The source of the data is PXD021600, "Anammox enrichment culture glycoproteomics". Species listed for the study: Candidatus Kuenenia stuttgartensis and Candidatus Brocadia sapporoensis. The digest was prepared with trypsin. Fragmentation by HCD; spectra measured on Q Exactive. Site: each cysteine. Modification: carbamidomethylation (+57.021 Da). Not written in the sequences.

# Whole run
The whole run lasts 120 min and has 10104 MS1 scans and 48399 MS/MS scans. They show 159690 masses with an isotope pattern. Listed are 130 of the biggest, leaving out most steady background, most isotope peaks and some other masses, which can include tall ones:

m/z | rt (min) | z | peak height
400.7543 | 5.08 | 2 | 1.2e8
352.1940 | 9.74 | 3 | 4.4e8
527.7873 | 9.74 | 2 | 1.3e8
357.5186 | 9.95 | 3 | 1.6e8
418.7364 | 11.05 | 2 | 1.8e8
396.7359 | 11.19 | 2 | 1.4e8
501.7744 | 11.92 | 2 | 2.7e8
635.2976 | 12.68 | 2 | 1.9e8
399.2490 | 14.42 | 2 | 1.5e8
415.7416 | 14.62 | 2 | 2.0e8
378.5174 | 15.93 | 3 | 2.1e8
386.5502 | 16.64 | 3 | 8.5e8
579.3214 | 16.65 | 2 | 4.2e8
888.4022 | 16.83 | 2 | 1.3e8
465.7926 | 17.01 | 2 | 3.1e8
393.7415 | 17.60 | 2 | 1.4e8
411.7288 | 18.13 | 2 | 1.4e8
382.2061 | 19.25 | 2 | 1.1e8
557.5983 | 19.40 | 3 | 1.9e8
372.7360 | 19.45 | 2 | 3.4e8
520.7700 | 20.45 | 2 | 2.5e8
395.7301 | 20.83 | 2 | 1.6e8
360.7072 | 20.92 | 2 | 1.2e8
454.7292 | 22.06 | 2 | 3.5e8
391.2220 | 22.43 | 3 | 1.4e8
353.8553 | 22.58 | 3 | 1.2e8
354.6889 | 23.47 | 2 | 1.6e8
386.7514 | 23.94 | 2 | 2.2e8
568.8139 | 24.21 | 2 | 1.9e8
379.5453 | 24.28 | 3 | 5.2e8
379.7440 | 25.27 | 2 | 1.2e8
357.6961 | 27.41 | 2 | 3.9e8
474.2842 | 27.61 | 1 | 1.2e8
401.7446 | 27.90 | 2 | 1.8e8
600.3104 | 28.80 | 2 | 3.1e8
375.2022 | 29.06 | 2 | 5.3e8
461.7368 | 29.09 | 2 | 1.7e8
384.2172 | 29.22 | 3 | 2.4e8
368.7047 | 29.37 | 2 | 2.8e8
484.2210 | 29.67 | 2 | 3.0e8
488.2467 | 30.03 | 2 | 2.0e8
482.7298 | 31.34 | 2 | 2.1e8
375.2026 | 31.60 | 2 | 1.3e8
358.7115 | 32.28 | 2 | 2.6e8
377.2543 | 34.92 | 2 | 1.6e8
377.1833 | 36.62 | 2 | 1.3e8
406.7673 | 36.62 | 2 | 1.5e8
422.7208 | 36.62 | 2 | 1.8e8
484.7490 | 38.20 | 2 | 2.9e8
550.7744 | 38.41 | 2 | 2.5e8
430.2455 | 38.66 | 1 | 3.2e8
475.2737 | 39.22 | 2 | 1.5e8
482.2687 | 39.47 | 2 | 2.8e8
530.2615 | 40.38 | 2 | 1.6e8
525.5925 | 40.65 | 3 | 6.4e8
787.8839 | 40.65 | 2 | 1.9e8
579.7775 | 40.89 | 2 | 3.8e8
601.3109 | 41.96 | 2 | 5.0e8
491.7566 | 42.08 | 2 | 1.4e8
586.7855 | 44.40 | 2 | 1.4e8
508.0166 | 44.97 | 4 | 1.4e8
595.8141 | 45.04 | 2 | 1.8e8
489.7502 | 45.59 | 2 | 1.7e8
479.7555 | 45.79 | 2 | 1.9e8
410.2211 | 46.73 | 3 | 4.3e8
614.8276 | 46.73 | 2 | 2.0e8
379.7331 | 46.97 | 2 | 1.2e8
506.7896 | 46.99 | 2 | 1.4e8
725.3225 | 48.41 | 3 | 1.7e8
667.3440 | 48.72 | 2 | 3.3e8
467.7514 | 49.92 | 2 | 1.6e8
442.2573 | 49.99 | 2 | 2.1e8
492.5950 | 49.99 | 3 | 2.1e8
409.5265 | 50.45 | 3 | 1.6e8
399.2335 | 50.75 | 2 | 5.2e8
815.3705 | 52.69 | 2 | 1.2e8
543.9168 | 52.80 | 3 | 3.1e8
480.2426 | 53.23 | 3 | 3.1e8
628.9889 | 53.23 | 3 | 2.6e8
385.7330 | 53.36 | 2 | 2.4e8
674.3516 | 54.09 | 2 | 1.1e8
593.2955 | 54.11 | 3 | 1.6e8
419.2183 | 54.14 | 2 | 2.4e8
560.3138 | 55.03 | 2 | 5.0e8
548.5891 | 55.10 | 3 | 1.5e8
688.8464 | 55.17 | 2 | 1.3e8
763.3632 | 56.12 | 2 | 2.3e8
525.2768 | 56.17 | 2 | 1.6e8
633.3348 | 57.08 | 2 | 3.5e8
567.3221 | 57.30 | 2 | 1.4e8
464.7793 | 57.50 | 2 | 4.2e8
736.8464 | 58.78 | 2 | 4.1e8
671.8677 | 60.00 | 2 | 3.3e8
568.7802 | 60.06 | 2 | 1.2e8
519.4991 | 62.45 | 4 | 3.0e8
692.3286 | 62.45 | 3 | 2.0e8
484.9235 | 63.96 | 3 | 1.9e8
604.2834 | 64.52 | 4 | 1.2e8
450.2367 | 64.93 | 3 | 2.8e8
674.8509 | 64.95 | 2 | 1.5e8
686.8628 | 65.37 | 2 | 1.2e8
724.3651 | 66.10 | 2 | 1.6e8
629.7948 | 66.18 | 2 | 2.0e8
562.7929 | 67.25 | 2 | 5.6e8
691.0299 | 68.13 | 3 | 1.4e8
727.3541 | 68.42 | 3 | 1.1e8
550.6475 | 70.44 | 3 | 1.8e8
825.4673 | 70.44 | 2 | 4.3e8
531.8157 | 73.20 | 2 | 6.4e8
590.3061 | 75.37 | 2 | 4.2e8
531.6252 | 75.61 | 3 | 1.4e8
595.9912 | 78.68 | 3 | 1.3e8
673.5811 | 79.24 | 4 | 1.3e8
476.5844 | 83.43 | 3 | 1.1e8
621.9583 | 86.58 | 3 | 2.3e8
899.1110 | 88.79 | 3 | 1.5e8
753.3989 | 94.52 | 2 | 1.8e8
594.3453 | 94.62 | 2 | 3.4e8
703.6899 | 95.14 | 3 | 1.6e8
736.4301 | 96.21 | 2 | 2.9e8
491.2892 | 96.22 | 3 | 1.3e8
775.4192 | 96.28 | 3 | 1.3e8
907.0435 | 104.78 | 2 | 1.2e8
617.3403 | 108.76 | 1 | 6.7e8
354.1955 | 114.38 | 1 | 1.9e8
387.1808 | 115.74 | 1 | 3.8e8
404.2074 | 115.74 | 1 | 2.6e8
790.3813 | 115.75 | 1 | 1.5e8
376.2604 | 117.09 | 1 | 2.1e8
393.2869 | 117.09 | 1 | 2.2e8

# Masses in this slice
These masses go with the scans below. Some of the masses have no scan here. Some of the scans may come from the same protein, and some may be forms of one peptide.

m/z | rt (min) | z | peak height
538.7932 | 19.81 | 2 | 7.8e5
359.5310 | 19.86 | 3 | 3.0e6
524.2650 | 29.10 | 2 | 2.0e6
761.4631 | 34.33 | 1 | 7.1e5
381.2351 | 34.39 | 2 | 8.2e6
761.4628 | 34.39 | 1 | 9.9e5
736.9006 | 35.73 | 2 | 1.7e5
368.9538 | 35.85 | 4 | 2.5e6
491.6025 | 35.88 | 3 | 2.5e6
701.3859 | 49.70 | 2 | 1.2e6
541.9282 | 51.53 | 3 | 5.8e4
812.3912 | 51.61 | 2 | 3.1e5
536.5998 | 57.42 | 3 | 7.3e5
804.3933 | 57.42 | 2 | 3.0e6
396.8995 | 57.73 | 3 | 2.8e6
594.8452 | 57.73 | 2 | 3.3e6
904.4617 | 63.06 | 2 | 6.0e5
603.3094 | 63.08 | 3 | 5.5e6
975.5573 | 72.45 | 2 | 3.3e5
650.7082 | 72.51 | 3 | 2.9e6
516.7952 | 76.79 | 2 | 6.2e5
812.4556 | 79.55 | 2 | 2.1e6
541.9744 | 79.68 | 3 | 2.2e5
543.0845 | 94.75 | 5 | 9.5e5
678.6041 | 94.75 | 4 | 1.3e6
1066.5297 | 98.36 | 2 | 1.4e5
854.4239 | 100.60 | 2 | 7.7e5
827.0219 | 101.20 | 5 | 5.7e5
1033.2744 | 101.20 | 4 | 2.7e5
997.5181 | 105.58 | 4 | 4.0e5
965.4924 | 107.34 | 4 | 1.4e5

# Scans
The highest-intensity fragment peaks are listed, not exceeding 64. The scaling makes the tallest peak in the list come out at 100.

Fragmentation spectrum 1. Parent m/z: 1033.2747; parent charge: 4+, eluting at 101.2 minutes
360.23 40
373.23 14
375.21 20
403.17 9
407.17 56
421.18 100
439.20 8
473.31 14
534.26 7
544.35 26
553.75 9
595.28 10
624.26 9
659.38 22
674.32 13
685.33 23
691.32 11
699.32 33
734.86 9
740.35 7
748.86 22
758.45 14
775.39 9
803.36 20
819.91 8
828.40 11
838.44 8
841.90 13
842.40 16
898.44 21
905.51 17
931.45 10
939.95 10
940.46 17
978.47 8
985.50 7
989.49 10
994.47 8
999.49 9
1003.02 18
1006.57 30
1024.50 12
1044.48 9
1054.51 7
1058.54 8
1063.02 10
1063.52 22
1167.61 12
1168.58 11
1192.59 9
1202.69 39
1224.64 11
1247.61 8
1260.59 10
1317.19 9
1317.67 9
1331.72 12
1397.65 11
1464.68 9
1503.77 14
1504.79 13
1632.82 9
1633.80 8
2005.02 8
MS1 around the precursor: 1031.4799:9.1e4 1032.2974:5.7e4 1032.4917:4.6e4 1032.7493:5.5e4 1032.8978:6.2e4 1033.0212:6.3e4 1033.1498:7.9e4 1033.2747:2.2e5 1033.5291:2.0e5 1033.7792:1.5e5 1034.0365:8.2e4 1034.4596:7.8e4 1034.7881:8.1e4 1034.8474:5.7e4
Best candidate: FVQQTGGHGQYGHVWITVEPFKEGDEPVTFVDAIVGGK via the M+1 peak, fairly confident, 90%
From: Elongation factor G (fusA, Q1Q141, Kuenenia stuttgartiensis)
Identified fragments:
360.23,y4
473.31,y5
544.35,y6
659.38,y7
758.45,y8
905.51,y9
1006.57,y10
1202.69,y12
1331.72,y13
1503.77,y15
1632.82,y16
2005.02,y19
1003.02,y19(2+)
1167.61,y22(2+)
1317.19,y24(2+)
375.21,b3
1260.59,b12
1397.65,b13
699.32,b13(2+)
748.86,b14(2+)
841.90,b15(2+)
898.44,b16(2+)
1063.02,b19(2+)
1058.54,y20-18(2+)
740.35,b14-17(2+)
939.95,b17-18(2+)
940.46,b17-17(2+)
989.49,b18-18(2+)
1054.51,b19-17(2+)
373.23,int(PFK)
674.32,int(PFKEGD)
842.40,b15(2+) isotope
1063.52,b19(2+) isotope

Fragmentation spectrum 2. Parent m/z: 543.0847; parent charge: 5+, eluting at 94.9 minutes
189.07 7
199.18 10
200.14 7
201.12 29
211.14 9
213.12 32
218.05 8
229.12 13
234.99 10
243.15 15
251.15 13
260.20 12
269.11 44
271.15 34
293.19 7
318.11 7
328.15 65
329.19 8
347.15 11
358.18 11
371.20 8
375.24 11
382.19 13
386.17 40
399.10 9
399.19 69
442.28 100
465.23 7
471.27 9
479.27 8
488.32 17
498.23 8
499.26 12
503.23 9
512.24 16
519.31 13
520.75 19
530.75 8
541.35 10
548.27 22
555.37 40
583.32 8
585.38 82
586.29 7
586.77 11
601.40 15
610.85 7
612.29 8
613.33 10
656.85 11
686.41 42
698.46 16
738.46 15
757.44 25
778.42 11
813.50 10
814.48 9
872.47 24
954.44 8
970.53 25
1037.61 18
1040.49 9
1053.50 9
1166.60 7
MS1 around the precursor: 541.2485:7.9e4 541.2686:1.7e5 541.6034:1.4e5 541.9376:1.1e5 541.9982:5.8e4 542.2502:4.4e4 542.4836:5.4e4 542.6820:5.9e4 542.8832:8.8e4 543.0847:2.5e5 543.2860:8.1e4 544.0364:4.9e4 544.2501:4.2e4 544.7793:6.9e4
Best candidate: MHLDKETGQMIISGMGELHLEVIK via the M+2 peak, fairly confident, 90%
From: Elongation factor G (fusA, Q1Q141, Kuenenia stuttgartiensis)
Identified fragments:
260.20,y2
488.32,y4
601.40,y5
738.46,y6
1037.61,y9
519.31,y9(2+)
613.33,y11(2+)
656.85,y12(2+)
269.11,b2
382.19,b3
1040.49,b9
520.75,b9(2+)
512.24,b9-17(2+)

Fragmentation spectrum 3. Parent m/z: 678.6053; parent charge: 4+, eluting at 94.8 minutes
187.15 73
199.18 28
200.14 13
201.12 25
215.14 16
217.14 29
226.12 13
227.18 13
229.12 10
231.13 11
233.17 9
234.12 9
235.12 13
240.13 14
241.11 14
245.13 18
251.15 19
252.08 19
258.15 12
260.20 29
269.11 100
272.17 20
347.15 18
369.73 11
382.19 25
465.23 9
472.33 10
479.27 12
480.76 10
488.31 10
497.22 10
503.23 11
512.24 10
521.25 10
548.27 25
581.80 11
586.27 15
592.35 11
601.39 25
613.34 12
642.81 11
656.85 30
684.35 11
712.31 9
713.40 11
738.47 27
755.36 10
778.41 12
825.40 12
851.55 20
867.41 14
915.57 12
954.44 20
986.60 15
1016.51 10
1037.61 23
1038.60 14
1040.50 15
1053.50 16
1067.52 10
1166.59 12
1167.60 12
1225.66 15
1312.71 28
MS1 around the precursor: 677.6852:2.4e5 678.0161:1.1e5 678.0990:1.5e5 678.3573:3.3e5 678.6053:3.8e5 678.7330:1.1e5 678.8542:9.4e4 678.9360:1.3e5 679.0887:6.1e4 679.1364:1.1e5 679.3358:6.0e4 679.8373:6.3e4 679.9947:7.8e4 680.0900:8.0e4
Best candidate: MHLDKETGQMIISGMGELHLEVIK via the M+2 peak, confident, 99%
From: Elongation factor G (fusA, Q1Q141, Kuenenia stuttgartiensis)
Identified fragments:
260.20,y2
488.31,y4
601.39,y5
738.47,y6
369.73,y6(2+)
851.55,y7
1037.61,y9
1225.66,y11
613.34,y11(2+)
1312.71,y12
656.85,y12(2+)
713.40,y13(2+)
269.11,b2
382.19,b3
497.22,b4
1040.50,b9
586.27,b10(2+)
642.81,b11(2+)
512.24,b9-17(2+)
241.11,a2
240.13,int(ISG-18)
258.15,int(ISG)
479.27,int(HLEV)

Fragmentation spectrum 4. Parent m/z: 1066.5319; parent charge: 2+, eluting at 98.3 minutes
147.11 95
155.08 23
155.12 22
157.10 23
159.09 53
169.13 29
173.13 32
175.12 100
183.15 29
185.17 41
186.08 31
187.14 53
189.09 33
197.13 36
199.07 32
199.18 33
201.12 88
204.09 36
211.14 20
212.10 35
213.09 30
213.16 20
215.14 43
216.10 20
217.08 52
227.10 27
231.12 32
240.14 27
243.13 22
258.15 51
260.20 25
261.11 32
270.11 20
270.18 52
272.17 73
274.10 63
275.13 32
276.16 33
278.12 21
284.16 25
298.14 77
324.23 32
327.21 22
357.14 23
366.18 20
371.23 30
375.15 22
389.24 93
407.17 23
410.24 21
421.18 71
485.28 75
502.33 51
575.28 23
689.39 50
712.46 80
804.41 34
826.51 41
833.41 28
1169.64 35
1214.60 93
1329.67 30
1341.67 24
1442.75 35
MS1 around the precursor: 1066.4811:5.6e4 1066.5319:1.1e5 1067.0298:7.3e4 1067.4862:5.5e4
Best candidate: DTVTGDTLCDLDNPIILEK, confident, 99%
From: Elongation factor G (fusA, Q1Q141, Kuenenia stuttgartiensis)
Identified fragments:
147.11,y1
276.16,y2
389.24,y3
502.33,y4
712.46,y6
826.51,y7
1169.64,y10
1329.67,y11
1442.75,y12
217.08,b2
258.15,y2-18
371.23,y3-18
199.07,b2-18
298.14,b3-18
189.09,a2
274.10,int(TGD)
324.23,int(PII)
375.15,int(TGDT)

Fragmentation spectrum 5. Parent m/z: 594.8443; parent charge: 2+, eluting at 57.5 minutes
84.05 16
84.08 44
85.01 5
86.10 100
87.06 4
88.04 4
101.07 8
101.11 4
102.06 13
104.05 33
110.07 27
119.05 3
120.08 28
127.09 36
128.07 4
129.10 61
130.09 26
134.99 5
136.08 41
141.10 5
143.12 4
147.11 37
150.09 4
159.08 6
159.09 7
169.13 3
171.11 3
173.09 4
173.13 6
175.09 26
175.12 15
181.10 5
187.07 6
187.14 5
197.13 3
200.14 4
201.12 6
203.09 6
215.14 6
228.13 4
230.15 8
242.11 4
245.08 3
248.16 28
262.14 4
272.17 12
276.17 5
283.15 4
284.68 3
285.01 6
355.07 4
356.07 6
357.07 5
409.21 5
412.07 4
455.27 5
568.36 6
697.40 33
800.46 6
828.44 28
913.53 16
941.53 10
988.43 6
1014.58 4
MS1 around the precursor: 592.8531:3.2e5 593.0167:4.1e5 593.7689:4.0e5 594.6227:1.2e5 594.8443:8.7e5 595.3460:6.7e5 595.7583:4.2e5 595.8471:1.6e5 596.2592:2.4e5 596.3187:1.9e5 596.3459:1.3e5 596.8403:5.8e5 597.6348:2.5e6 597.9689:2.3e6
Best candidate: RANILEMITK, confident, 99%
From: Elongation factor G (fusA, Q1Q141, Kuenenia stuttgartiensis)
Identified fragments:
147.11,y1
248.16,y2
455.27,b4
568.36,b5
284.68,b5(2+)
697.40,b6
828.44,b7
941.53,b8
129.10,y1-18
130.09,y1-17
230.15,y2-18
1014.58,y9-18
276.17,b5-17(2+)
913.53,a8
84.05,immonium E-18
84.08,immonium K-17
86.10,immonium L/I
87.06,immonium N
101.11,immonium K
102.06,immonium E
104.05,immonium M

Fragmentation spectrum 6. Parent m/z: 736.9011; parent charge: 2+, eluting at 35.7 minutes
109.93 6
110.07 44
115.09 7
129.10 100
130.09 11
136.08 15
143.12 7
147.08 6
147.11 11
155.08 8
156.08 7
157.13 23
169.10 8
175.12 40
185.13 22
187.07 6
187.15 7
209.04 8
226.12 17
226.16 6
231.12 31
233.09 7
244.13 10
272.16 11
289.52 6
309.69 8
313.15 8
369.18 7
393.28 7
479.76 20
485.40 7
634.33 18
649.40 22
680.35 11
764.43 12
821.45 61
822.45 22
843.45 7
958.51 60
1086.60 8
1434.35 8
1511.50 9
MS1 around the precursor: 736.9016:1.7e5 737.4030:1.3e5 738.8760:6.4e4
Best candidate: IASDKHGDLTFIR, confident, 99%
From: Elongation factor G (fusA, Q1Q141, Kuenenia stuttgartiensis)
Identified fragments:
175.12,y1
649.40,y5
764.43,y6
821.45,y7
958.51,y8
479.76,y8(2+)
1086.60,y9
680.35,y12(2+)
185.13,b2
272.16,b3
369.18,b4-18
634.33,b6-18
157.13,a2
244.13,int(DK)
110.07,immonium H

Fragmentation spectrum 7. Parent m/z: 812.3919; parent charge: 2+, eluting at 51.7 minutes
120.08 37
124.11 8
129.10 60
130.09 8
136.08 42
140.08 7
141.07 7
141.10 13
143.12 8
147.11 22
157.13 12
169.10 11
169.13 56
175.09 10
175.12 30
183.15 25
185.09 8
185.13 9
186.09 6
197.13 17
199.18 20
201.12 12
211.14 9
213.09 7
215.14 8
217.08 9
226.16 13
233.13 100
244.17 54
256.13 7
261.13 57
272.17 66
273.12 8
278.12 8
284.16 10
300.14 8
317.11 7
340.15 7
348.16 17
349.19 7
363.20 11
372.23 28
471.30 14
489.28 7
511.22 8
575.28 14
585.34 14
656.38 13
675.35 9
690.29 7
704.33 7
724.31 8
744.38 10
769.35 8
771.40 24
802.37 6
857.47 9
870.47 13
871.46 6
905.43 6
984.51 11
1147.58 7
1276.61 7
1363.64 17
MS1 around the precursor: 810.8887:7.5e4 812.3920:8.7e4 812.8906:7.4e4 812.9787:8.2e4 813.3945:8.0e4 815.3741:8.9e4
Best candidate: M(ox)LSEYNVDANVGAPK, confident, 99%
From: Elongation factor G (fusA, Q1Q141, Kuenenia stuttgartiensis)
Identified fragments:
147.11,y1
244.17,y2
372.23,y4
471.30,y5
585.34,y6
656.38,y7
771.40,y8
870.47,y9
984.51,y10
1147.58,y11
1363.64,y13
261.13,b2
348.16,b3
129.10,y1-18
130.09,y1-17
226.16,y2-18
197.13,b2-64
284.16,b3-64
233.13,a2
141.10,int(AP-28)
169.10,int(AP)
186.09,int(AN)
201.12,int(LS)
217.08,int(SE)
278.12,int(YN)
136.08,immonium Y

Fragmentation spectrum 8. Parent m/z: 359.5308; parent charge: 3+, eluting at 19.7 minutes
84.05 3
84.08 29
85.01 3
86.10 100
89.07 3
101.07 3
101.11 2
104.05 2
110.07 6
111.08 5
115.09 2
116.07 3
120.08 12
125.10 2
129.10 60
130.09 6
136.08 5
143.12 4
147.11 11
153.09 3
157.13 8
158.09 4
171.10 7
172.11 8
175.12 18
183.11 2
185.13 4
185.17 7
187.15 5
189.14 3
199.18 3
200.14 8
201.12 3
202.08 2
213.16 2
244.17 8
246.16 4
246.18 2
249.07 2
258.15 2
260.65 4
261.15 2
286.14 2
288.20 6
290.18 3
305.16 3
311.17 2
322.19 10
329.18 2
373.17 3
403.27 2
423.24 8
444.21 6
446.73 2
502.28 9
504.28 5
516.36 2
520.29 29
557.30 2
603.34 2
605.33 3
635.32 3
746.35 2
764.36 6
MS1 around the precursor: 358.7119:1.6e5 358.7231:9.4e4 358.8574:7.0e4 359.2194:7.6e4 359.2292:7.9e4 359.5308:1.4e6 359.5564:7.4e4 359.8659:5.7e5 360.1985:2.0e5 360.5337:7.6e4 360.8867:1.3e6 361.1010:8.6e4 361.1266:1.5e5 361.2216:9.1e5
Best candidate: LAKEDPTFR, confident, 99%
From: Elongation factor G (fusA, Q1Q141, Kuenenia stuttgartiensis)
Identified fragments:
175.12,y1
322.19,y2
423.24,y3
520.29,y4
260.65,y4(2+)
635.32,y5
764.36,y6
446.73,y7(2+)
185.13,b2
557.30,b5
158.09,y1-17
305.16,y2-17
502.28,y4-18
746.35,y6-18
157.13,a2
200.14,int(AK)
258.15,int(KE)
311.17,int(AKE-18)
329.18,int(AKE)
373.17,int(KED)
444.21,int(AKED)
84.05,immonium E-18
84.08,immonium K-17
86.10,immonium L/I
101.11,immonium K
120.08,immonium F

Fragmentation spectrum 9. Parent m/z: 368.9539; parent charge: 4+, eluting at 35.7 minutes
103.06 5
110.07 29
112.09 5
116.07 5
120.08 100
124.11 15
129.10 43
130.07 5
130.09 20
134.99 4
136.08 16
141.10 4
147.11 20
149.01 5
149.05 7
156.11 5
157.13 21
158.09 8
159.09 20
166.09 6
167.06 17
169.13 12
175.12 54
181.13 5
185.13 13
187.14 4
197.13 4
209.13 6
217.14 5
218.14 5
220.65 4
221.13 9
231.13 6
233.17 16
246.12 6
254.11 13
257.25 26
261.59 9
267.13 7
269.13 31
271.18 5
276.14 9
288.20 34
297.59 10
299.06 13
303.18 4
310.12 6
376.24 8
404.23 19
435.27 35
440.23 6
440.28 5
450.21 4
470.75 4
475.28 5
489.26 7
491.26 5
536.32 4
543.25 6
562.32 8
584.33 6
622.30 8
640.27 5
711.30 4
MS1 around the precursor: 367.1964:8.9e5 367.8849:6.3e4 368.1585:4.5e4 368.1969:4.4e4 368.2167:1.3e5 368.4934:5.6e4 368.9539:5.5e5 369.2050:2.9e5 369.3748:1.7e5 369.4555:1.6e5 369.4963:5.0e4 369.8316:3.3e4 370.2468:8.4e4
Best candidate: IASDKHGDLTFIR, fairly confident, 90%
From: Elongation factor G (fusA, Q1Q141, Kuenenia stuttgartiensis)
Identified fragments:
175.12,y1
288.20,y2
435.27,y3
218.14,y3(2+)
536.32,y4
185.13,b2
158.09,y1-17
271.18,y2-17
470.75,y8-18(2+)
157.13,a2
310.12,int(HGD)
110.07,immonium H
112.09,immonium R-17
120.08,immonium F

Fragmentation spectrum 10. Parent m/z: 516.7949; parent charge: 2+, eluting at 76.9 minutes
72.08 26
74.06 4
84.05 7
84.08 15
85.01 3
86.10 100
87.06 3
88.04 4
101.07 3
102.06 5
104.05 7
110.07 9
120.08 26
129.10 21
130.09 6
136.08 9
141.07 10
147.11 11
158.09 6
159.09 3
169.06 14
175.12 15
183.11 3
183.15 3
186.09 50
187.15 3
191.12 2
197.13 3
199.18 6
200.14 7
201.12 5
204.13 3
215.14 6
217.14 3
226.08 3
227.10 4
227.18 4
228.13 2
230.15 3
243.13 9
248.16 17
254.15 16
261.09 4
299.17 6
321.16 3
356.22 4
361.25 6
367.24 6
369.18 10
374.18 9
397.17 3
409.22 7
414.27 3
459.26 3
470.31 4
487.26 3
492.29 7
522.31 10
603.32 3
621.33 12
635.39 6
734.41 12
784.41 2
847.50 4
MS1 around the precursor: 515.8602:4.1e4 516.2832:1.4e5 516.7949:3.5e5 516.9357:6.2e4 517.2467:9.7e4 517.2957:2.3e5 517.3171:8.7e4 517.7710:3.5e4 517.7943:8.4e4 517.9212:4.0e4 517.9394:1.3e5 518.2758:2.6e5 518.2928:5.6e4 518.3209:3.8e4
Against scan 5, this peptide measures about 156.10 Da lighter. Shared peaks include that scan's y1 and y2. Shifted by that mass: scan 5's b4 to 299.17 (b3 here).
Best candidate: ANILEMITK, confident, 99%
From: Elongation factor G (fusA, Q1Q141, Kuenenia stuttgartiensis)
Identified fragments:
147.11,y1
248.16,y2
361.25,y3
492.29,y4
621.33,y5
734.41,y6
847.50,y7
186.09,b2
299.17,b3
129.10,y1-18
130.09,y1-17
230.15,y2-18
603.32,y5-18
169.06,b2-17
158.09,a2
187.15,int(IT-28)
197.13,int(IT-18)
199.18,int(IL-28)
200.14,int(NI-28)
215.14,int(IT)
227.18,int(IL)
228.13,int(NI)
243.13,int(LE)
261.09,int(EM)
356.22,int(ILE)
374.18,int(LEM)
487.26,int(ILEM)
74.06,immonium T
84.05,immonium E-18
84.08,immonium K-17
86.10,immonium L/I
87.06,immonium N
102.06,immonium E
104.05,immonium M

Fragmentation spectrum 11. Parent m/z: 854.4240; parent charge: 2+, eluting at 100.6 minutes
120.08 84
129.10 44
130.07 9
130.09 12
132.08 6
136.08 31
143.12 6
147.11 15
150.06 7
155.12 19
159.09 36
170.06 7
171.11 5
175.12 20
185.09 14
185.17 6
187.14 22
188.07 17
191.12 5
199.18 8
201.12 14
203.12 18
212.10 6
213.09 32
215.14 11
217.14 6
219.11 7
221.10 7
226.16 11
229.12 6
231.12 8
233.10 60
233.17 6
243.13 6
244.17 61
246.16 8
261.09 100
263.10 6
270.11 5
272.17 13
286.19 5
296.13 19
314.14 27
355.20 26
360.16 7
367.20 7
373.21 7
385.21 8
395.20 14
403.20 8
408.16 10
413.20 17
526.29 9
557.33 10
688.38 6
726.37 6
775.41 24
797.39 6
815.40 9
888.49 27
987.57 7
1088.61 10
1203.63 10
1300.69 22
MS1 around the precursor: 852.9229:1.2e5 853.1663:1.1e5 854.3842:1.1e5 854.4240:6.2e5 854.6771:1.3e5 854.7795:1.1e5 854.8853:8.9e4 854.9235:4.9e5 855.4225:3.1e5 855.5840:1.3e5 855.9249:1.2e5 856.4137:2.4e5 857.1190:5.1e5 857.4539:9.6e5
Best candidate: MEFPDTVISMAIEPK, confident, 99%
From: Elongation factor G (fusA, Q1Q141, Kuenenia stuttgartiensis)
Identified fragments:
147.11,y1
244.17,y2
373.21,y3
557.33,y5
688.38,y6
775.41,y7
888.49,y8
987.57,y9
1088.61,y10
1203.63,y11
1300.69,y12
261.09,b2
408.16,b3
129.10,y1-18
130.09,y1-17
226.16,y2-18
355.20,y3-18
233.10,a2
185.09,int(PD-28)
201.12,int(TV)
213.09,int(PD)
215.14,int(IE-28)
243.13,int(IE)
296.13,int(PDT-18)
314.14,int(PDT)
360.16,int(FPD)
403.20,int(ISMA)
413.20,int(PDTV)
526.29,int(PDTVI)
120.08,immonium F

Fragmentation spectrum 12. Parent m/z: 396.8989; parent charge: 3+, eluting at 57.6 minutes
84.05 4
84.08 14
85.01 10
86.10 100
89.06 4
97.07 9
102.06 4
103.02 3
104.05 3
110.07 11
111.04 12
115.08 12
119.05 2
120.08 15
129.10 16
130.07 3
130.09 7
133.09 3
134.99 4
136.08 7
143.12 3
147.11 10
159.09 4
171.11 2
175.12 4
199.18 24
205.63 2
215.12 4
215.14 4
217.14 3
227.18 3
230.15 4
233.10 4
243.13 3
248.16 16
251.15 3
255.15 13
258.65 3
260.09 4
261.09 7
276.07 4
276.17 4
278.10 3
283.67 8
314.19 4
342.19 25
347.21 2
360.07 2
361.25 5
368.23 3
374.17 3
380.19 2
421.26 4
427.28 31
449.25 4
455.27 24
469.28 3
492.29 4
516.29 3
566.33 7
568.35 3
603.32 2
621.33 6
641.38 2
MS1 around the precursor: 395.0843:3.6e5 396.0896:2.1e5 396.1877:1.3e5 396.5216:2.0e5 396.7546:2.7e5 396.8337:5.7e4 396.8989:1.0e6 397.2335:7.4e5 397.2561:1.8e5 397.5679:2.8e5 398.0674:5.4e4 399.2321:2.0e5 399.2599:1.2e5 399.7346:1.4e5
Same neutral mass as scan 5, in a different charge state and at about the same time. Recurring here: scan 5's b4, b5, y1 and y2.
Best candidate: RANILEMITK, confident, 99%
From: Elongation factor G (fusA, Q1Q141, Kuenenia stuttgartiensis)
Identified fragments:
147.11,y1
248.16,y2
361.25,y3
492.29,y4
621.33,y5
342.19,b3
455.27,b4
568.35,b5
129.10,y1-18
130.09,y1-17
230.15,y2-18
603.32,y5-18
276.17,b5-17(2+)
314.19,a3
427.28,a4
199.18,int(IL-28)
215.14,int(IT)
227.18,int(IL)
233.10,int(EM-28)
243.13,int(LE)
261.09,int(EM)
374.17,int(LEM)
84.05,immonium E-18
84.08,immonium K-17
86.10,immonium L/I
102.06,immonium E
104.05,immonium M

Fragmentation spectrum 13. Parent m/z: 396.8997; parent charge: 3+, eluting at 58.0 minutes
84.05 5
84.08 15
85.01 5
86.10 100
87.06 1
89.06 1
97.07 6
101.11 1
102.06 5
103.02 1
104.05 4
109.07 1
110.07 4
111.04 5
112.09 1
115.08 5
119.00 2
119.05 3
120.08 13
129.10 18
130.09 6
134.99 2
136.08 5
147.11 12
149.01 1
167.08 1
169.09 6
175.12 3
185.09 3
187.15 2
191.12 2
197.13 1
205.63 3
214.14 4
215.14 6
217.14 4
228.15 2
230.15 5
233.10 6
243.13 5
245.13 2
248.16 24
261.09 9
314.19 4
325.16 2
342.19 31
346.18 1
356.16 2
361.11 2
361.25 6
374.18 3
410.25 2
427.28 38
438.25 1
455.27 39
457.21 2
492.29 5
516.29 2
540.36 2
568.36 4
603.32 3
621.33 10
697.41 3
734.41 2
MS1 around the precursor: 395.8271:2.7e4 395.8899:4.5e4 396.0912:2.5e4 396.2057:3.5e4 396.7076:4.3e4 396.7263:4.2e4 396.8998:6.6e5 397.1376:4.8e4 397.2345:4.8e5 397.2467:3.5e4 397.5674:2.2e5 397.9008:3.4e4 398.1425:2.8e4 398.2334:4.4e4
The same precursor as scan 12 and at about the same time. The peaks in common include that scan's b3, b4, b5, y1, y2, y3, y4 and y5.
Best candidate: RANILEMITK, confident, 99%
From: Elongation factor G (fusA, Q1Q141, Kuenenia stuttgartiensis)
Identified fragments:
147.11,y1
248.16,y2
361.25,y3
492.29,y4
621.33,y5
734.41,y6
228.15,b2
342.19,b3
455.27,b4
568.36,b5
697.41,b6
129.10,y1-18
130.09,y1-17
230.15,y2-18
603.32,y5-18
325.16,b3-17
438.25,b4-17
314.19,a3
427.28,a4
540.36,a5
187.15,int(IT-28)
197.13,int(IT-18)
215.14,int(IT)
217.14,int(MI-28)
233.10,int(EM-28)
243.13,int(LE)
245.13,int(MI)
261.09,int(EM)
346.18,int(MIT)
356.16,int(LEM-18)
374.18,int(LEM)
84.05,immonium E-18
84.08,immonium K-17
86.10,immonium L/I
87.06,immonium N
101.11,immonium K
102.06,immonium E
104.05,immonium M
112.09,immonium R-17

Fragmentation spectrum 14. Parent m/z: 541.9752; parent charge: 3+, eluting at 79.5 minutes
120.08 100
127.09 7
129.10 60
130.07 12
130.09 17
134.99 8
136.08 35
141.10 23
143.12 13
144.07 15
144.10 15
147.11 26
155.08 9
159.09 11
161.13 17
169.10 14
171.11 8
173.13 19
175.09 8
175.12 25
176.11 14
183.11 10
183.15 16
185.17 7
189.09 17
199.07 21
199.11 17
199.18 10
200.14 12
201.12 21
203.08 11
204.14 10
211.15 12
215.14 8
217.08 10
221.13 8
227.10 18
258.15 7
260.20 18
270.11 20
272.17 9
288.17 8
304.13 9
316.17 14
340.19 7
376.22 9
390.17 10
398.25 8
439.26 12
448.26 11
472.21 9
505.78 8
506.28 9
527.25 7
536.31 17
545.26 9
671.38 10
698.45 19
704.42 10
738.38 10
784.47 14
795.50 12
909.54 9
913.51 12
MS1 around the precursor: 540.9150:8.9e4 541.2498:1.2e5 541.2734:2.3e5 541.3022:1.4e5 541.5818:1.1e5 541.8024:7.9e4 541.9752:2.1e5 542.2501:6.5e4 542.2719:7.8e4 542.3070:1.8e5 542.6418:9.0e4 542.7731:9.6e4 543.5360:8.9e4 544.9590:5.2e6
Best candidate: DTAVTGVAGGPPLIDIK, fairly confident, 90%
From: Elongation factor G (fusA, Q1Q141, Kuenenia stuttgartiensis)
Identified fragments:
147.11,y1
260.20,y2
698.45,y6
795.50,y7
398.25,y7(2+)
909.54,y9
704.42,y15(2+)
217.08,b2
545.26,b6
129.10,y1-18
130.09,y1-17
199.07,b2-18
270.11,b3-18
527.25,b6-18
189.09,a2
258.15,int(VTG)
439.26,int(PLID)
536.31,int(PPLID)

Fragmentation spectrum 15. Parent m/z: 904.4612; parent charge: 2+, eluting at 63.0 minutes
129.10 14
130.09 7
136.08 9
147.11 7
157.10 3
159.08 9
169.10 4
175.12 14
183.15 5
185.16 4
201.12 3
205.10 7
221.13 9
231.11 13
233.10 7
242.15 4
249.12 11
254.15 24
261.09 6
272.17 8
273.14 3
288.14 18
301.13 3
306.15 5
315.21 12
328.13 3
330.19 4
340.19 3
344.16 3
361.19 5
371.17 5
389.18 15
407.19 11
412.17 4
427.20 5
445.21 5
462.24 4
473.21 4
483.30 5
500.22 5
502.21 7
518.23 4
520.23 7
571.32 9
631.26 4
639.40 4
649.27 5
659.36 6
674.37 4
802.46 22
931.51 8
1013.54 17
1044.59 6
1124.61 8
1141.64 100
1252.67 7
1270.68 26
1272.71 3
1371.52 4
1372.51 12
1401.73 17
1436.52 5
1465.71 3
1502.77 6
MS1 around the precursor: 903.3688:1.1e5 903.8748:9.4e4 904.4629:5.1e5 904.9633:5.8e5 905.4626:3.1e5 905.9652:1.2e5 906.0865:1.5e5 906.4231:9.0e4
Best candidate: GTFTMEPLEYRPAPAK, confident, 99%
From: Elongation factor G (fusA, Q1Q141, Kuenenia stuttgartiensis)
Identified fragments:
147.11,y1
315.21,y3
483.30,y5
639.40,y6
802.46,y7
931.51,y8
1044.59,y9
1141.64,y10
571.32,y10(2+)
1270.68,y11
1401.73,y12
1502.77,y13
159.08,b2
306.15,b3
407.19,b4
129.10,y1-18
130.09,y1-17
201.12,y2-17
1124.61,y10-17
1252.67,y11-18
288.14,b3-18
389.18,b4-18
520.23,b5-18
649.27,b6-18
169.10,int(PA)
205.10,int(TM-28)
221.13,int(TF-28)
231.11,int(TF-18)
233.10,int(TM)
249.12,int(TF)
261.09,int(ME)
340.19,int(EPL)
659.36,int(PLEYR)
136.08,immonium Y

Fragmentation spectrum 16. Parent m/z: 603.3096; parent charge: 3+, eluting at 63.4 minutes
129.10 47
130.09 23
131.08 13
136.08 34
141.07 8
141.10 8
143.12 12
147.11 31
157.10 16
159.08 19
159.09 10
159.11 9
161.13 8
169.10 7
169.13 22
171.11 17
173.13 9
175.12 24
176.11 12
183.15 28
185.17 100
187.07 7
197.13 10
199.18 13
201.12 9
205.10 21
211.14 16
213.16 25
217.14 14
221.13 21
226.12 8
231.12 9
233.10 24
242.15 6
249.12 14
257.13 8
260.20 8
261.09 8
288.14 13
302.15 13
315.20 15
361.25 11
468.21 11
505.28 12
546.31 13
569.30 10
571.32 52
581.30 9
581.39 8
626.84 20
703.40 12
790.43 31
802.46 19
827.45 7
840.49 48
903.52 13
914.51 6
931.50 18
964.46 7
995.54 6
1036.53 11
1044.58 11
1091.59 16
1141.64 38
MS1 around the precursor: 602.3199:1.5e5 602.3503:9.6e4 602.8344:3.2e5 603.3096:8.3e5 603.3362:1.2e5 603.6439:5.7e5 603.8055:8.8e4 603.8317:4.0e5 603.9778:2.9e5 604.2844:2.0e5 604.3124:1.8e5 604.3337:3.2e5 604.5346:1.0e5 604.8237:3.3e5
Same neutral mass as scan 15, at another charge and at about the same time. Shared peaks include that scan's b2, y1, y3, y7, y8, y9, y10 and y10(2+).
Best candidate: GTFTMEPLEYRPAPAK, confident, 99%
From: Elongation factor G (fusA, Q1Q141, Kuenenia stuttgartiensis)
Identified fragments:
147.11,y1
315.20,y3
242.15,y5(2+)
802.46,y7
931.50,y8
1044.58,y9
1141.64,y10
571.32,y10(2+)
159.08,b2
129.10,y1-18
130.09,y1-17
201.12,y2-17
626.84,y11-18(2+)
141.07,b2-18
288.14,b3-18
131.08,a2
136.08,immonium Y

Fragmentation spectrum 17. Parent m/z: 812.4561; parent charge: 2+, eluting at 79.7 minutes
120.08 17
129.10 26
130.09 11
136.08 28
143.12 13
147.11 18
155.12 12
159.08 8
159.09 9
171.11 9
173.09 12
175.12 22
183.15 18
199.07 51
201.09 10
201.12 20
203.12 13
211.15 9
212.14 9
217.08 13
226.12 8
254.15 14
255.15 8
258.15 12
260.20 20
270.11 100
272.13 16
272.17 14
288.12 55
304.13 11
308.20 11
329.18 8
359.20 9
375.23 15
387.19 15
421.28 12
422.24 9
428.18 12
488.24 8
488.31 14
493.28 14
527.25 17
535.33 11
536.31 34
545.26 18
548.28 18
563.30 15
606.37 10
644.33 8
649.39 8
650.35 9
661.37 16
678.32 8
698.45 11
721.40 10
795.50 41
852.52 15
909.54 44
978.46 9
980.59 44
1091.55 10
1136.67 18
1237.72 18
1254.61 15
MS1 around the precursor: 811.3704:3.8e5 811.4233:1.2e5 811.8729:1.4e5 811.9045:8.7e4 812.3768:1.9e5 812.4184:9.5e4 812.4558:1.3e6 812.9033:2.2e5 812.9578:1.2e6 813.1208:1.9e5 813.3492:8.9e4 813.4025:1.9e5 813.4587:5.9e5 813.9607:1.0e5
Same neutral mass as scan 14, at another charge and at about the same time. Shared peaks include scan 14's b2, b6, y1, y2, y6, y7 and y9.
Best candidate: DTAVTGVAGGPPLIDIK, confident, 99%
From: Elongation factor G (fusA, Q1Q141, Kuenenia stuttgartiensis)
Identified fragments:
147.11,y1
260.20,y2
375.23,y3
488.31,y4
698.45,y6
795.50,y7
852.52,y8
909.54,y9
980.59,y10
1136.67,y12
1237.72,y13
217.08,b2
288.12,b3
387.19,b4
488.24,b5
545.26,b6
644.33,b7
129.10,y1-18
130.09,y1-17
199.07,b2-18
270.11,b3-18
527.25,b6-18
359.20,a4
143.12,int(AV-28)
159.08,int(TG)
171.11,int(AV)
173.09,int(TA)
183.15,int(PL-28)
201.12,int(VT)
211.15,int(PL)
258.15,int(VTG)
308.20,int(PPL)
329.18,int(AVTG)
421.28,int(PPLI)
536.31,int(PPLID)
Likely interfering peptide: EAAVYDDVTPEFIR (2+, m/z 812.90): y1 175.12, b2 201.09, b3 272.13, y5 661.37, y9 1091.55, y10 1254.61

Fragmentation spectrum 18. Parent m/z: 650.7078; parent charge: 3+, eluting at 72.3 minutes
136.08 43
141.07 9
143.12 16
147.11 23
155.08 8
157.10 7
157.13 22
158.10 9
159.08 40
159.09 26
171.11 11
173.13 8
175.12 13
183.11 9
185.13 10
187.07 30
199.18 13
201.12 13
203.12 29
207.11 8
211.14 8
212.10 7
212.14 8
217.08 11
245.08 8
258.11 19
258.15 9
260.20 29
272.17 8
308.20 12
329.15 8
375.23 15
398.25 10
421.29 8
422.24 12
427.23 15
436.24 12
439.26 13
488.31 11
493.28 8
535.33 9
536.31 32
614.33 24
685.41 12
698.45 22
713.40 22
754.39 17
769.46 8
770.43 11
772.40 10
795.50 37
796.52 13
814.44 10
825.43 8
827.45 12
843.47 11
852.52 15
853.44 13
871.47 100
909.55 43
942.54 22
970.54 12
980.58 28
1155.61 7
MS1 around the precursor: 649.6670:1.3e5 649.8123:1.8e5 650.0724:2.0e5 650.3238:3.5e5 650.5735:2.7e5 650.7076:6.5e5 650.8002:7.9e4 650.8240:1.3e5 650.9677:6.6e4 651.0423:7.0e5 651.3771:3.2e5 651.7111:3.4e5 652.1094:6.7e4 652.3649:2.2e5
Relative to scan 14, the neutral mass is about 326.20 Da heavier. Shared peaks include scan 14's y1, y2, y6, y7, y7(2+) and y9. Moved by the same mass: scan 14's b6 to 871.47 (b9 here).
Best candidate: GIRDTAVTGVAGGPPLIDIK, confident, 99%
From: Elongation factor G (fusA, Q1Q141, Kuenenia stuttgartiensis)
Identified fragments:
147.11,y1
260.20,y2
375.23,y3
488.31,y4
698.45,y6
795.50,y7
398.25,y7(2+)
852.52,y8
909.55,y9
980.58,y10
171.11,b2
614.33,b6
713.40,b7
814.44,b8
871.47,b9
436.24,b9(2+)
970.54,b10
1155.61,b13
427.23,b9-18(2+)
143.12,a2
685.41,a7
843.47,a9
942.54,a10
141.07,int(TG-18)
155.08,int(GP)
157.10,int(GV)
159.08,int(TG)
173.13,int(VT-28)
183.11,int(VT-18)
201.12,int(VT)
211.14,int(PL)
212.10,int(GGP)
217.08,int(DT)
258.15,int(VTG)
308.20,int(PPL)
421.29,int(PPLI)
439.26,int(PLID)
536.31,int(PPLID)

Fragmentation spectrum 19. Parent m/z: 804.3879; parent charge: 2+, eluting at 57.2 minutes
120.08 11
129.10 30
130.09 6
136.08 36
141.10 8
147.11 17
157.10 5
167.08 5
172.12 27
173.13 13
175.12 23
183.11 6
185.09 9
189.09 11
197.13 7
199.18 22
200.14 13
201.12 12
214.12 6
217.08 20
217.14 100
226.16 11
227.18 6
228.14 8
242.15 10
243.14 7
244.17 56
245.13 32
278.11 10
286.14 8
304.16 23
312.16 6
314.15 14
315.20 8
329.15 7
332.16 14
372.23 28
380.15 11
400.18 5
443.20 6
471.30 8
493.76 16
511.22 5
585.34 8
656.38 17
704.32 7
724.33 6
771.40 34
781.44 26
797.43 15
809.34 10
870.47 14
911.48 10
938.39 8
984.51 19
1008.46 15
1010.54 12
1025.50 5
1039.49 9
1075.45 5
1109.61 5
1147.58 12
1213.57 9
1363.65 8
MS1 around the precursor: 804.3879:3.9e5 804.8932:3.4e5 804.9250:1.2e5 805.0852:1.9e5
Compared with scan 7, the neutral mass is about 16.01 Da lighter. Shared peaks include that scan's y5, y6, y7, y8, y9, y10, y11 and y13.
Best candidate: MLSEYNVDANVGAPK, fairly confident, 90%
From: Elongation factor G (fusA, Q1Q141, Kuenenia stuttgartiensis)
Identified fragments:
147.11,y1
244.17,y2
315.20,y3
372.23,y4
471.30,y5
585.34,y6
656.38,y7
771.40,y8
870.47,y9
984.51,y10
1147.58,y11
1363.65,y13
245.13,b2
332.16,b3
129.10,y1-18
130.09,y1-17
226.16,y2-18
314.15,b3-18
443.20,b4-18
217.14,a2
157.10,int(VG)
173.13,int(LS-28)
183.11,int(LS-18)
189.09,int(SE-28)
201.12,int(LS)
214.12,int(NV)
217.08,int(SE)
228.14,int(VGA)
278.11,int(YN)
286.14,int(VDA)
329.15,int(NVD)
380.15,int(SEY)
400.18,int(NVDA)
136.08,immonium Y

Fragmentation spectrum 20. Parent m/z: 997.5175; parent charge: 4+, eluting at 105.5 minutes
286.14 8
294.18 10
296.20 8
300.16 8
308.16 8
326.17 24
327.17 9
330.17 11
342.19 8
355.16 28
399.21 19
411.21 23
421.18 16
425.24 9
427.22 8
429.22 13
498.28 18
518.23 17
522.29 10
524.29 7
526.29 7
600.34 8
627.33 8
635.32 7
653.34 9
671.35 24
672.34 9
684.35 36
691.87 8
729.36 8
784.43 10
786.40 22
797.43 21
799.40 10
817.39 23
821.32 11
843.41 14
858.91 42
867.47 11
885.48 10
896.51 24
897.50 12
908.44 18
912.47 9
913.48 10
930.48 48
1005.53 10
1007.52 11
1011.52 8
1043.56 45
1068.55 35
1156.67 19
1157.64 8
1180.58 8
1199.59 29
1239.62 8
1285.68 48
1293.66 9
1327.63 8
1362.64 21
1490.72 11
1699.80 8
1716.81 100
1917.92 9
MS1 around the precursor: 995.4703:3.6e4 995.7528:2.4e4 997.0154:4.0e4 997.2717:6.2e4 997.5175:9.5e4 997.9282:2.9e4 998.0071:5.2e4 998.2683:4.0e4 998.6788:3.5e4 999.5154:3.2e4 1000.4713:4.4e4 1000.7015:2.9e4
Best candidate: KGVEMANSILLEPIMSIEITVPEQYMGDVIGEVHSR via the M+2 peak, confident, 99%
From: Elongation factor G (fusA, Q1Q141, Kuenenia stuttgartiensis)
Identified fragments:
399.21,y3
498.28,y4
627.33,y5
684.35,y6
797.43,y7
896.51,y8
1011.52,y9
1068.55,y10
1199.59,y11
1362.64,y12
1490.72,y13
1716.81,y15
858.91,y15(2+)
908.44,y16(2+)
817.39,b8
930.48,b9
1043.56,b10
522.29,b10(2+)
1285.68,b12
691.87,b13(2+)
1699.80,y15-17
1293.66,y23-17(2+)
799.40,b8-18
912.47,b9-18
286.14,int(GVE)
300.16,int(IGE)
308.16,int(VPE-18)
326.17,int(VPE)
330.17,int(SIE)
342.19,int(PIM)
355.16,int(PEQ)
427.22,int(TVPE)
429.22,int(PIMS)
518.23,int(PEQY)
671.35,int(PIMSIE)
913.48,b9-18 isotope

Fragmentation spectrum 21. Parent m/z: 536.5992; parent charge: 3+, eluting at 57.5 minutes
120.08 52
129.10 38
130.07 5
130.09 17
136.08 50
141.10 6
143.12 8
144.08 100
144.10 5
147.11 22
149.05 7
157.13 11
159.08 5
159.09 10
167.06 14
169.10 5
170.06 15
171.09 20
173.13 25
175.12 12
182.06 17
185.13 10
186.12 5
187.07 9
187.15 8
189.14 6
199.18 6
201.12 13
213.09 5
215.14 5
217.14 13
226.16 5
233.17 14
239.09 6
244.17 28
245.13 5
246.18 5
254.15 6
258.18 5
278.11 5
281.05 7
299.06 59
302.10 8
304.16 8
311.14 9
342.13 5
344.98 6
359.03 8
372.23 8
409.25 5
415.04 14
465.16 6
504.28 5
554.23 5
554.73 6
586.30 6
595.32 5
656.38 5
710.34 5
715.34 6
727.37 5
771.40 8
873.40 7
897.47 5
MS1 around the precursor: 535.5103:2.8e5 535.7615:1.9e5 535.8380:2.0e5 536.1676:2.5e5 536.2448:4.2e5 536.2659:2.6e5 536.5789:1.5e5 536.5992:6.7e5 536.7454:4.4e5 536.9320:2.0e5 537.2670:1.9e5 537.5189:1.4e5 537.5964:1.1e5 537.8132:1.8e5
The same neutral mass as scan 19, at another charge and at about the same time. Shared peaks include scan 19's b2, y1, y2, y4, y7 and y8.
Best candidate: MLSEYNVDANVGAPK, fairly confident, 90%
From: Elongation factor G (fusA, Q1Q141, Kuenenia stuttgartiensis)
Identified fragments:
147.11,y1
244.17,y2
372.23,y4
656.38,y7
771.40,y8
245.13,b2
129.10,y1-18
130.09,y1-17
226.16,y2-18
217.14,a2
136.08,immonium Y

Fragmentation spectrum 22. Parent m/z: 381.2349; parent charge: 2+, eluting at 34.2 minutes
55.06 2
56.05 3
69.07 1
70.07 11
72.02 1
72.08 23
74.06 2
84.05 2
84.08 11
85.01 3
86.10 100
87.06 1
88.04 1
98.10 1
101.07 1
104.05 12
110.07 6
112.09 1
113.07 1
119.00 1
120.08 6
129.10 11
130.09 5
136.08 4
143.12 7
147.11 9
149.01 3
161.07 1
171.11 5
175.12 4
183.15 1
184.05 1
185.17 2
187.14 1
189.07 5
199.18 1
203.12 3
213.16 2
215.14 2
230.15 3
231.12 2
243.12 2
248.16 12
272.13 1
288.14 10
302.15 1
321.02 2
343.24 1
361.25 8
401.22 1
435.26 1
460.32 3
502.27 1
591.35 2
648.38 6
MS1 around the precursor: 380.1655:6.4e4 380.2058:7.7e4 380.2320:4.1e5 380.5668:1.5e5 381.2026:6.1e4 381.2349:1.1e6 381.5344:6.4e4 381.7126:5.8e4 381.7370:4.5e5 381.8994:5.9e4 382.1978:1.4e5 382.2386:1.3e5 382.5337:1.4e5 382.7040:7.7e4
Best candidate: LGMVLTK, confident, 99%
From: Elongation factor G (fusA, Q1Q141, Kuenenia stuttgartiensis)
Identified fragments:
147.11,y1
248.16,y2
361.25,y3
460.32,y4
591.35,y5
648.38,y6
171.11,b2
302.15,b3
401.22,b4
129.10,y1-18
130.09,y1-17
230.15,y2-18
343.24,y3-18
143.12,a2
161.07,int(GM-28)
185.17,int(VL-28)
187.14,int(LT-28)
189.07,int(GM)
203.12,int(MV-28)
213.16,int(VL)
215.14,int(LT)
231.12,int(MV)
288.14,int(GMV)
72.08,immonium V
74.06,immonium T
84.08,immonium K-17
86.10,immonium L/I
104.05,immonium M

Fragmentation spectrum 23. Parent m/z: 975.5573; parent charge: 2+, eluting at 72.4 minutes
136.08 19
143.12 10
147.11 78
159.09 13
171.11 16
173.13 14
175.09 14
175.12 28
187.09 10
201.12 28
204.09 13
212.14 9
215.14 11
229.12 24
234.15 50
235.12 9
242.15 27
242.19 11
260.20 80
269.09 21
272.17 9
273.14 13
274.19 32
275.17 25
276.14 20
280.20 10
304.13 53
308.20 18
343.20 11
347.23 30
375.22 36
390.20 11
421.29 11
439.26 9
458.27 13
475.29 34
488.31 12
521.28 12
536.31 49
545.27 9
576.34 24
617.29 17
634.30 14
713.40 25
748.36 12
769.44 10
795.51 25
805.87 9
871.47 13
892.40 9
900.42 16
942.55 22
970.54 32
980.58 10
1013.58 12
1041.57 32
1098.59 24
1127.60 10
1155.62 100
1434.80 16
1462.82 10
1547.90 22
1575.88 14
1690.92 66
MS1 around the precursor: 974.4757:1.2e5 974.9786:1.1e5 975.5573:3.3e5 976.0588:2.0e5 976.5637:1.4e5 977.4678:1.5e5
The same neutral mass as scan 18, in a different charge state and at about the same time. The peaks in common include that scan's b10, b13, y1, y2, y3, y4, y7 and y10.
Best candidate: GIRDTAVTGVAGGPPLIDIK, confident, 99%
From: Elongation factor G (fusA, Q1Q141, Kuenenia stuttgartiensis)
Identified fragments:
147.11,y1
260.20,y2
375.22,y3
488.31,y4
795.51,y7
980.58,y10
171.11,b2
713.40,b7
871.47,b9
970.54,b10
1041.57,b11
1098.59,b12
1155.62,b13
1462.82,b16
1575.88,b17
1690.92,b18
242.19,y2-18
143.12,a2
1013.58,a11
1547.90,a17
173.13,int(VT-28)
201.12,int(VT)
229.12,int(ID)
308.20,int(PPL)
421.29,int(PPLI)
536.31,int(PPLID)

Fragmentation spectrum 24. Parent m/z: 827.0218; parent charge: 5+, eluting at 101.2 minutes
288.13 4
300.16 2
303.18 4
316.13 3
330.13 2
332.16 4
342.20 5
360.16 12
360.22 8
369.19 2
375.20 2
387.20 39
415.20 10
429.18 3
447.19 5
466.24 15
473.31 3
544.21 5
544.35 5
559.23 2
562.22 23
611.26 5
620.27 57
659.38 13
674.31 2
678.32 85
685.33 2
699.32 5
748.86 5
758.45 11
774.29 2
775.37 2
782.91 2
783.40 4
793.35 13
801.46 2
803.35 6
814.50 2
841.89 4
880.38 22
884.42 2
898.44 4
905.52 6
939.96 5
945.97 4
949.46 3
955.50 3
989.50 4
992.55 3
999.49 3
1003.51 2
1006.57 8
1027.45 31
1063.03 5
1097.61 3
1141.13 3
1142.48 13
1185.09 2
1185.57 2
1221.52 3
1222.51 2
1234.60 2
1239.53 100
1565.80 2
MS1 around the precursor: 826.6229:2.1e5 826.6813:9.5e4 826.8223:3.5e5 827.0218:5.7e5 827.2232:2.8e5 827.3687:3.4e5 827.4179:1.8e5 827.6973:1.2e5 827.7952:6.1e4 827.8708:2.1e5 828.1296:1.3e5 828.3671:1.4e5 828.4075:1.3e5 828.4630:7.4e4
Best candidate: FVQQTGGHGQYGHVWITVEPFKEGDEPVTFVDAIVGGK via the M+2 peak, fairly confident, 90%
From: Elongation factor G (fusA, Q1Q141, Kuenenia stuttgartiensis)
Identified fragments:
360.22,y4
473.31,y5
544.35,y6
659.38,y7
758.45,y8
905.52,y9
1006.57,y10
375.20,b3
699.32,b13(2+)
748.86,b14(2+)
841.89,b15(2+)
898.44,b16(2+)
1063.03,b19(2+)
1185.09,b21(2+)
945.97,y18-17(2+)
1185.57,b11-18
939.96,b17-18(2+)
989.50,b18-18(2+)

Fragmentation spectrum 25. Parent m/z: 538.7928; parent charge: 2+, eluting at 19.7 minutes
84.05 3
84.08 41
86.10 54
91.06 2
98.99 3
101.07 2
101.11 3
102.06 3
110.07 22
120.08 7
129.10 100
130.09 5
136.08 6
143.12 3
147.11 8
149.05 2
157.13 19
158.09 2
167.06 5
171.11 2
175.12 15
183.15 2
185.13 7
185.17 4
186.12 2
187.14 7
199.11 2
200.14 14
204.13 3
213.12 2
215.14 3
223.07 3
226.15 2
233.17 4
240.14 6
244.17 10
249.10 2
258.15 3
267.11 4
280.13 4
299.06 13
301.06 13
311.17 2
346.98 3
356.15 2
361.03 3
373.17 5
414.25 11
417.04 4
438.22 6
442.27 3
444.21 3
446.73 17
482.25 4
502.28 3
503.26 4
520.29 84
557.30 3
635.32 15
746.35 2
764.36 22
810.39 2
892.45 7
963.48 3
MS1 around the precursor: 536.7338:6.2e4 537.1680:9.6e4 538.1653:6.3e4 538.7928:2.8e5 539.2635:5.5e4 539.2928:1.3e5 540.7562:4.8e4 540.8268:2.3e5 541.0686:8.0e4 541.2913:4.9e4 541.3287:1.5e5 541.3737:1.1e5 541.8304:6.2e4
The same neutral mass as scan 8, at another charge and at about the same time. Shared peaks include that scan's b2, b5, y1, y4, y5, y6 and y7(2+).
Best candidate: LAKEDPTFR, confident, 99%
From: Elongation factor G (fusA, Q1Q141, Kuenenia stuttgartiensis)
Identified fragments:
175.12,y1
520.29,y4
635.32,y5
764.36,y6
892.45,y7
446.73,y7(2+)
482.25,y8(2+)
185.13,b2
442.27,b4
557.30,b5
158.09,y1-17
502.28,y4-18
503.26,y4-17
746.35,y6-18
438.22,y7-17(2+)
213.12,b4-17(2+)
157.13,a2
171.11,int(PT-28)
199.11,int(PT)
200.14,int(AK)
240.14,int(KE-18)
258.15,int(KE)
373.17,int(KED)
444.21,int(AKED)
84.05,immonium E-18
84.08,immonium K-17
86.10,immonium L/I
101.11,immonium K
102.06,immonium E
120.08,immonium F

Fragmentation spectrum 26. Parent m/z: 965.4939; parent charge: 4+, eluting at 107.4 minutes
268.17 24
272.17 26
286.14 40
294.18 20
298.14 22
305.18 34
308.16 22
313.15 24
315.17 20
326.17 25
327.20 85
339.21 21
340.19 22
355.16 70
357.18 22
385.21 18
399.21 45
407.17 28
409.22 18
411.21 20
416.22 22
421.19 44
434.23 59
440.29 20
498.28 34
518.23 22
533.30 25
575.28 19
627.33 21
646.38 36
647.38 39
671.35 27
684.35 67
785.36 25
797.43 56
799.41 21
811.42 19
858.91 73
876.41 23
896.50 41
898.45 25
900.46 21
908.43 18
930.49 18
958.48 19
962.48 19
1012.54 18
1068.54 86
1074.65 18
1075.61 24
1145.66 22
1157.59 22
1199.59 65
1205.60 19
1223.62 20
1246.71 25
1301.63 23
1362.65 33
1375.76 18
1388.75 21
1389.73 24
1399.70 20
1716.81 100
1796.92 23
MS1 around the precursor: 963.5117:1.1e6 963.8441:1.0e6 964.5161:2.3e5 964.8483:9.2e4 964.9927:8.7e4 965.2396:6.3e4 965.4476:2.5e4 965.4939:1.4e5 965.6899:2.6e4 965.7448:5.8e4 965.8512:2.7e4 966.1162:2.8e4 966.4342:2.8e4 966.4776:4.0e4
Best candidate: GVEMANSILLEPIMSIEITVPEQYMGDVIGEVHSR via the M+2 peak, fairly confident, 85%
From: Elongation factor G (fusA, Q1Q141, Kuenenia stuttgartiensis)
Identified fragments:
399.21,y3
498.28,y4
627.33,y5
684.35,y6
797.43,y7
896.50,y8
1068.54,y10
1199.59,y11
1362.65,y12
1716.81,y15
858.91,y15(2+)
908.43,y16(2+)
286.14,b3
1157.59,b11
785.36,b8-17
308.16,int(VPE-18)
315.17,int(NSI)
326.17,int(VPE)
340.19,int(LEP)
355.16,int(PEQ)
385.21,int(GDVI)
518.23,int(PEQY)

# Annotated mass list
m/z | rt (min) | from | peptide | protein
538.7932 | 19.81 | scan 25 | LAKEDPTFR | fusA
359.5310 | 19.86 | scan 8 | LAKEDPTFR | fusA
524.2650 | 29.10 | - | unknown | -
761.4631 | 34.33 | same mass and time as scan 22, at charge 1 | LGMVLTK | fusA
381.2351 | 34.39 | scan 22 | LGMVLTK | fusA
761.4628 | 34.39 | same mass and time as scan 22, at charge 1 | LGMVLTK | fusA
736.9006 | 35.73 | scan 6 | IASDKHGDLTFIR | fusA
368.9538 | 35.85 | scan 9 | IASDKHGDLTFIR | fusA
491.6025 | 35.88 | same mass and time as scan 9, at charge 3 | IASDKHGDLTFIR | fusA
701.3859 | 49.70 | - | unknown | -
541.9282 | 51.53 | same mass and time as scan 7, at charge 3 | M(ox)LSEYNVDANVGAPK | fusA
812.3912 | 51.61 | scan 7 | M(ox)LSEYNVDANVGAPK | fusA
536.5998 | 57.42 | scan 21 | MLSEYNVDANVGAPK | fusA
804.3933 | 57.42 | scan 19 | MLSEYNVDANVGAPK | fusA
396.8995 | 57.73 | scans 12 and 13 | RANILEMITK | fusA
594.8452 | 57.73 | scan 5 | RANILEMITK | fusA
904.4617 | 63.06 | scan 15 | GTFTMEPLEYRPAPAK | fusA
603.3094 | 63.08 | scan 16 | GTFTMEPLEYRPAPAK | fusA
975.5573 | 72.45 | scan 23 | GIRDTAVTGVAGGPPLIDIK | fusA
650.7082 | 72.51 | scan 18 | GIRDTAVTGVAGGPPLIDIK | fusA
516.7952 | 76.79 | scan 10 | ANILEMITK | fusA
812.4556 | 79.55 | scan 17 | DTAVTGVAGGPPLIDIK | fusA
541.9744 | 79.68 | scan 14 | DTAVTGVAGGPPLIDIK | fusA
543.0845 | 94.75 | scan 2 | MHLDKETGQMIISGMGELHLEVIK via the M+2 peak | fusA
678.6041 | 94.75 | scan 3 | MHLDKETGQMIISGMGELHLEVIK via the M+2 peak | fusA
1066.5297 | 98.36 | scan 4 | DTVTGDTLCDLDNPIILEK | fusA
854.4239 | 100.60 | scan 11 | MEFPDTVISMAIEPK | fusA
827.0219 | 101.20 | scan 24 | FVQQTGGHGQYGHVWITVEPFKEGDEPVTFVDAIVGGK via the M+2 peak | fusA
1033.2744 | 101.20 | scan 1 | FVQQTGGHGQYGHVWITVEPFKEGDEPVTFVDAIVGGK via the M+1 peak | fusA
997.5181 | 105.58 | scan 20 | KGVEMANSILLEPIMSIEITVPEQYMGDVIGEVHSR via the M+2 peak | fusA
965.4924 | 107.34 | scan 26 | GVEMANSILLEPIMSIEITVPEQYMGDVIGEVHSR via the M+2 peak | fusA

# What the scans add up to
- Scans 1, 2, 3, 4, 5, 6, 7, 8, 9, 10, 11, 12, 13, 14, 15, 16, 17, 18, 19, 20, 21, 22, 23, 24, 25 and 26: 15 peptides of Elongation factor G (fusA, Q1Q141, Kuenenia stuttgartiensis). These scans cover residues 314-326, 379-412, 420-459, 462-476, 493-530, 542-561, 589-634 and 664-679 of its 685 residues.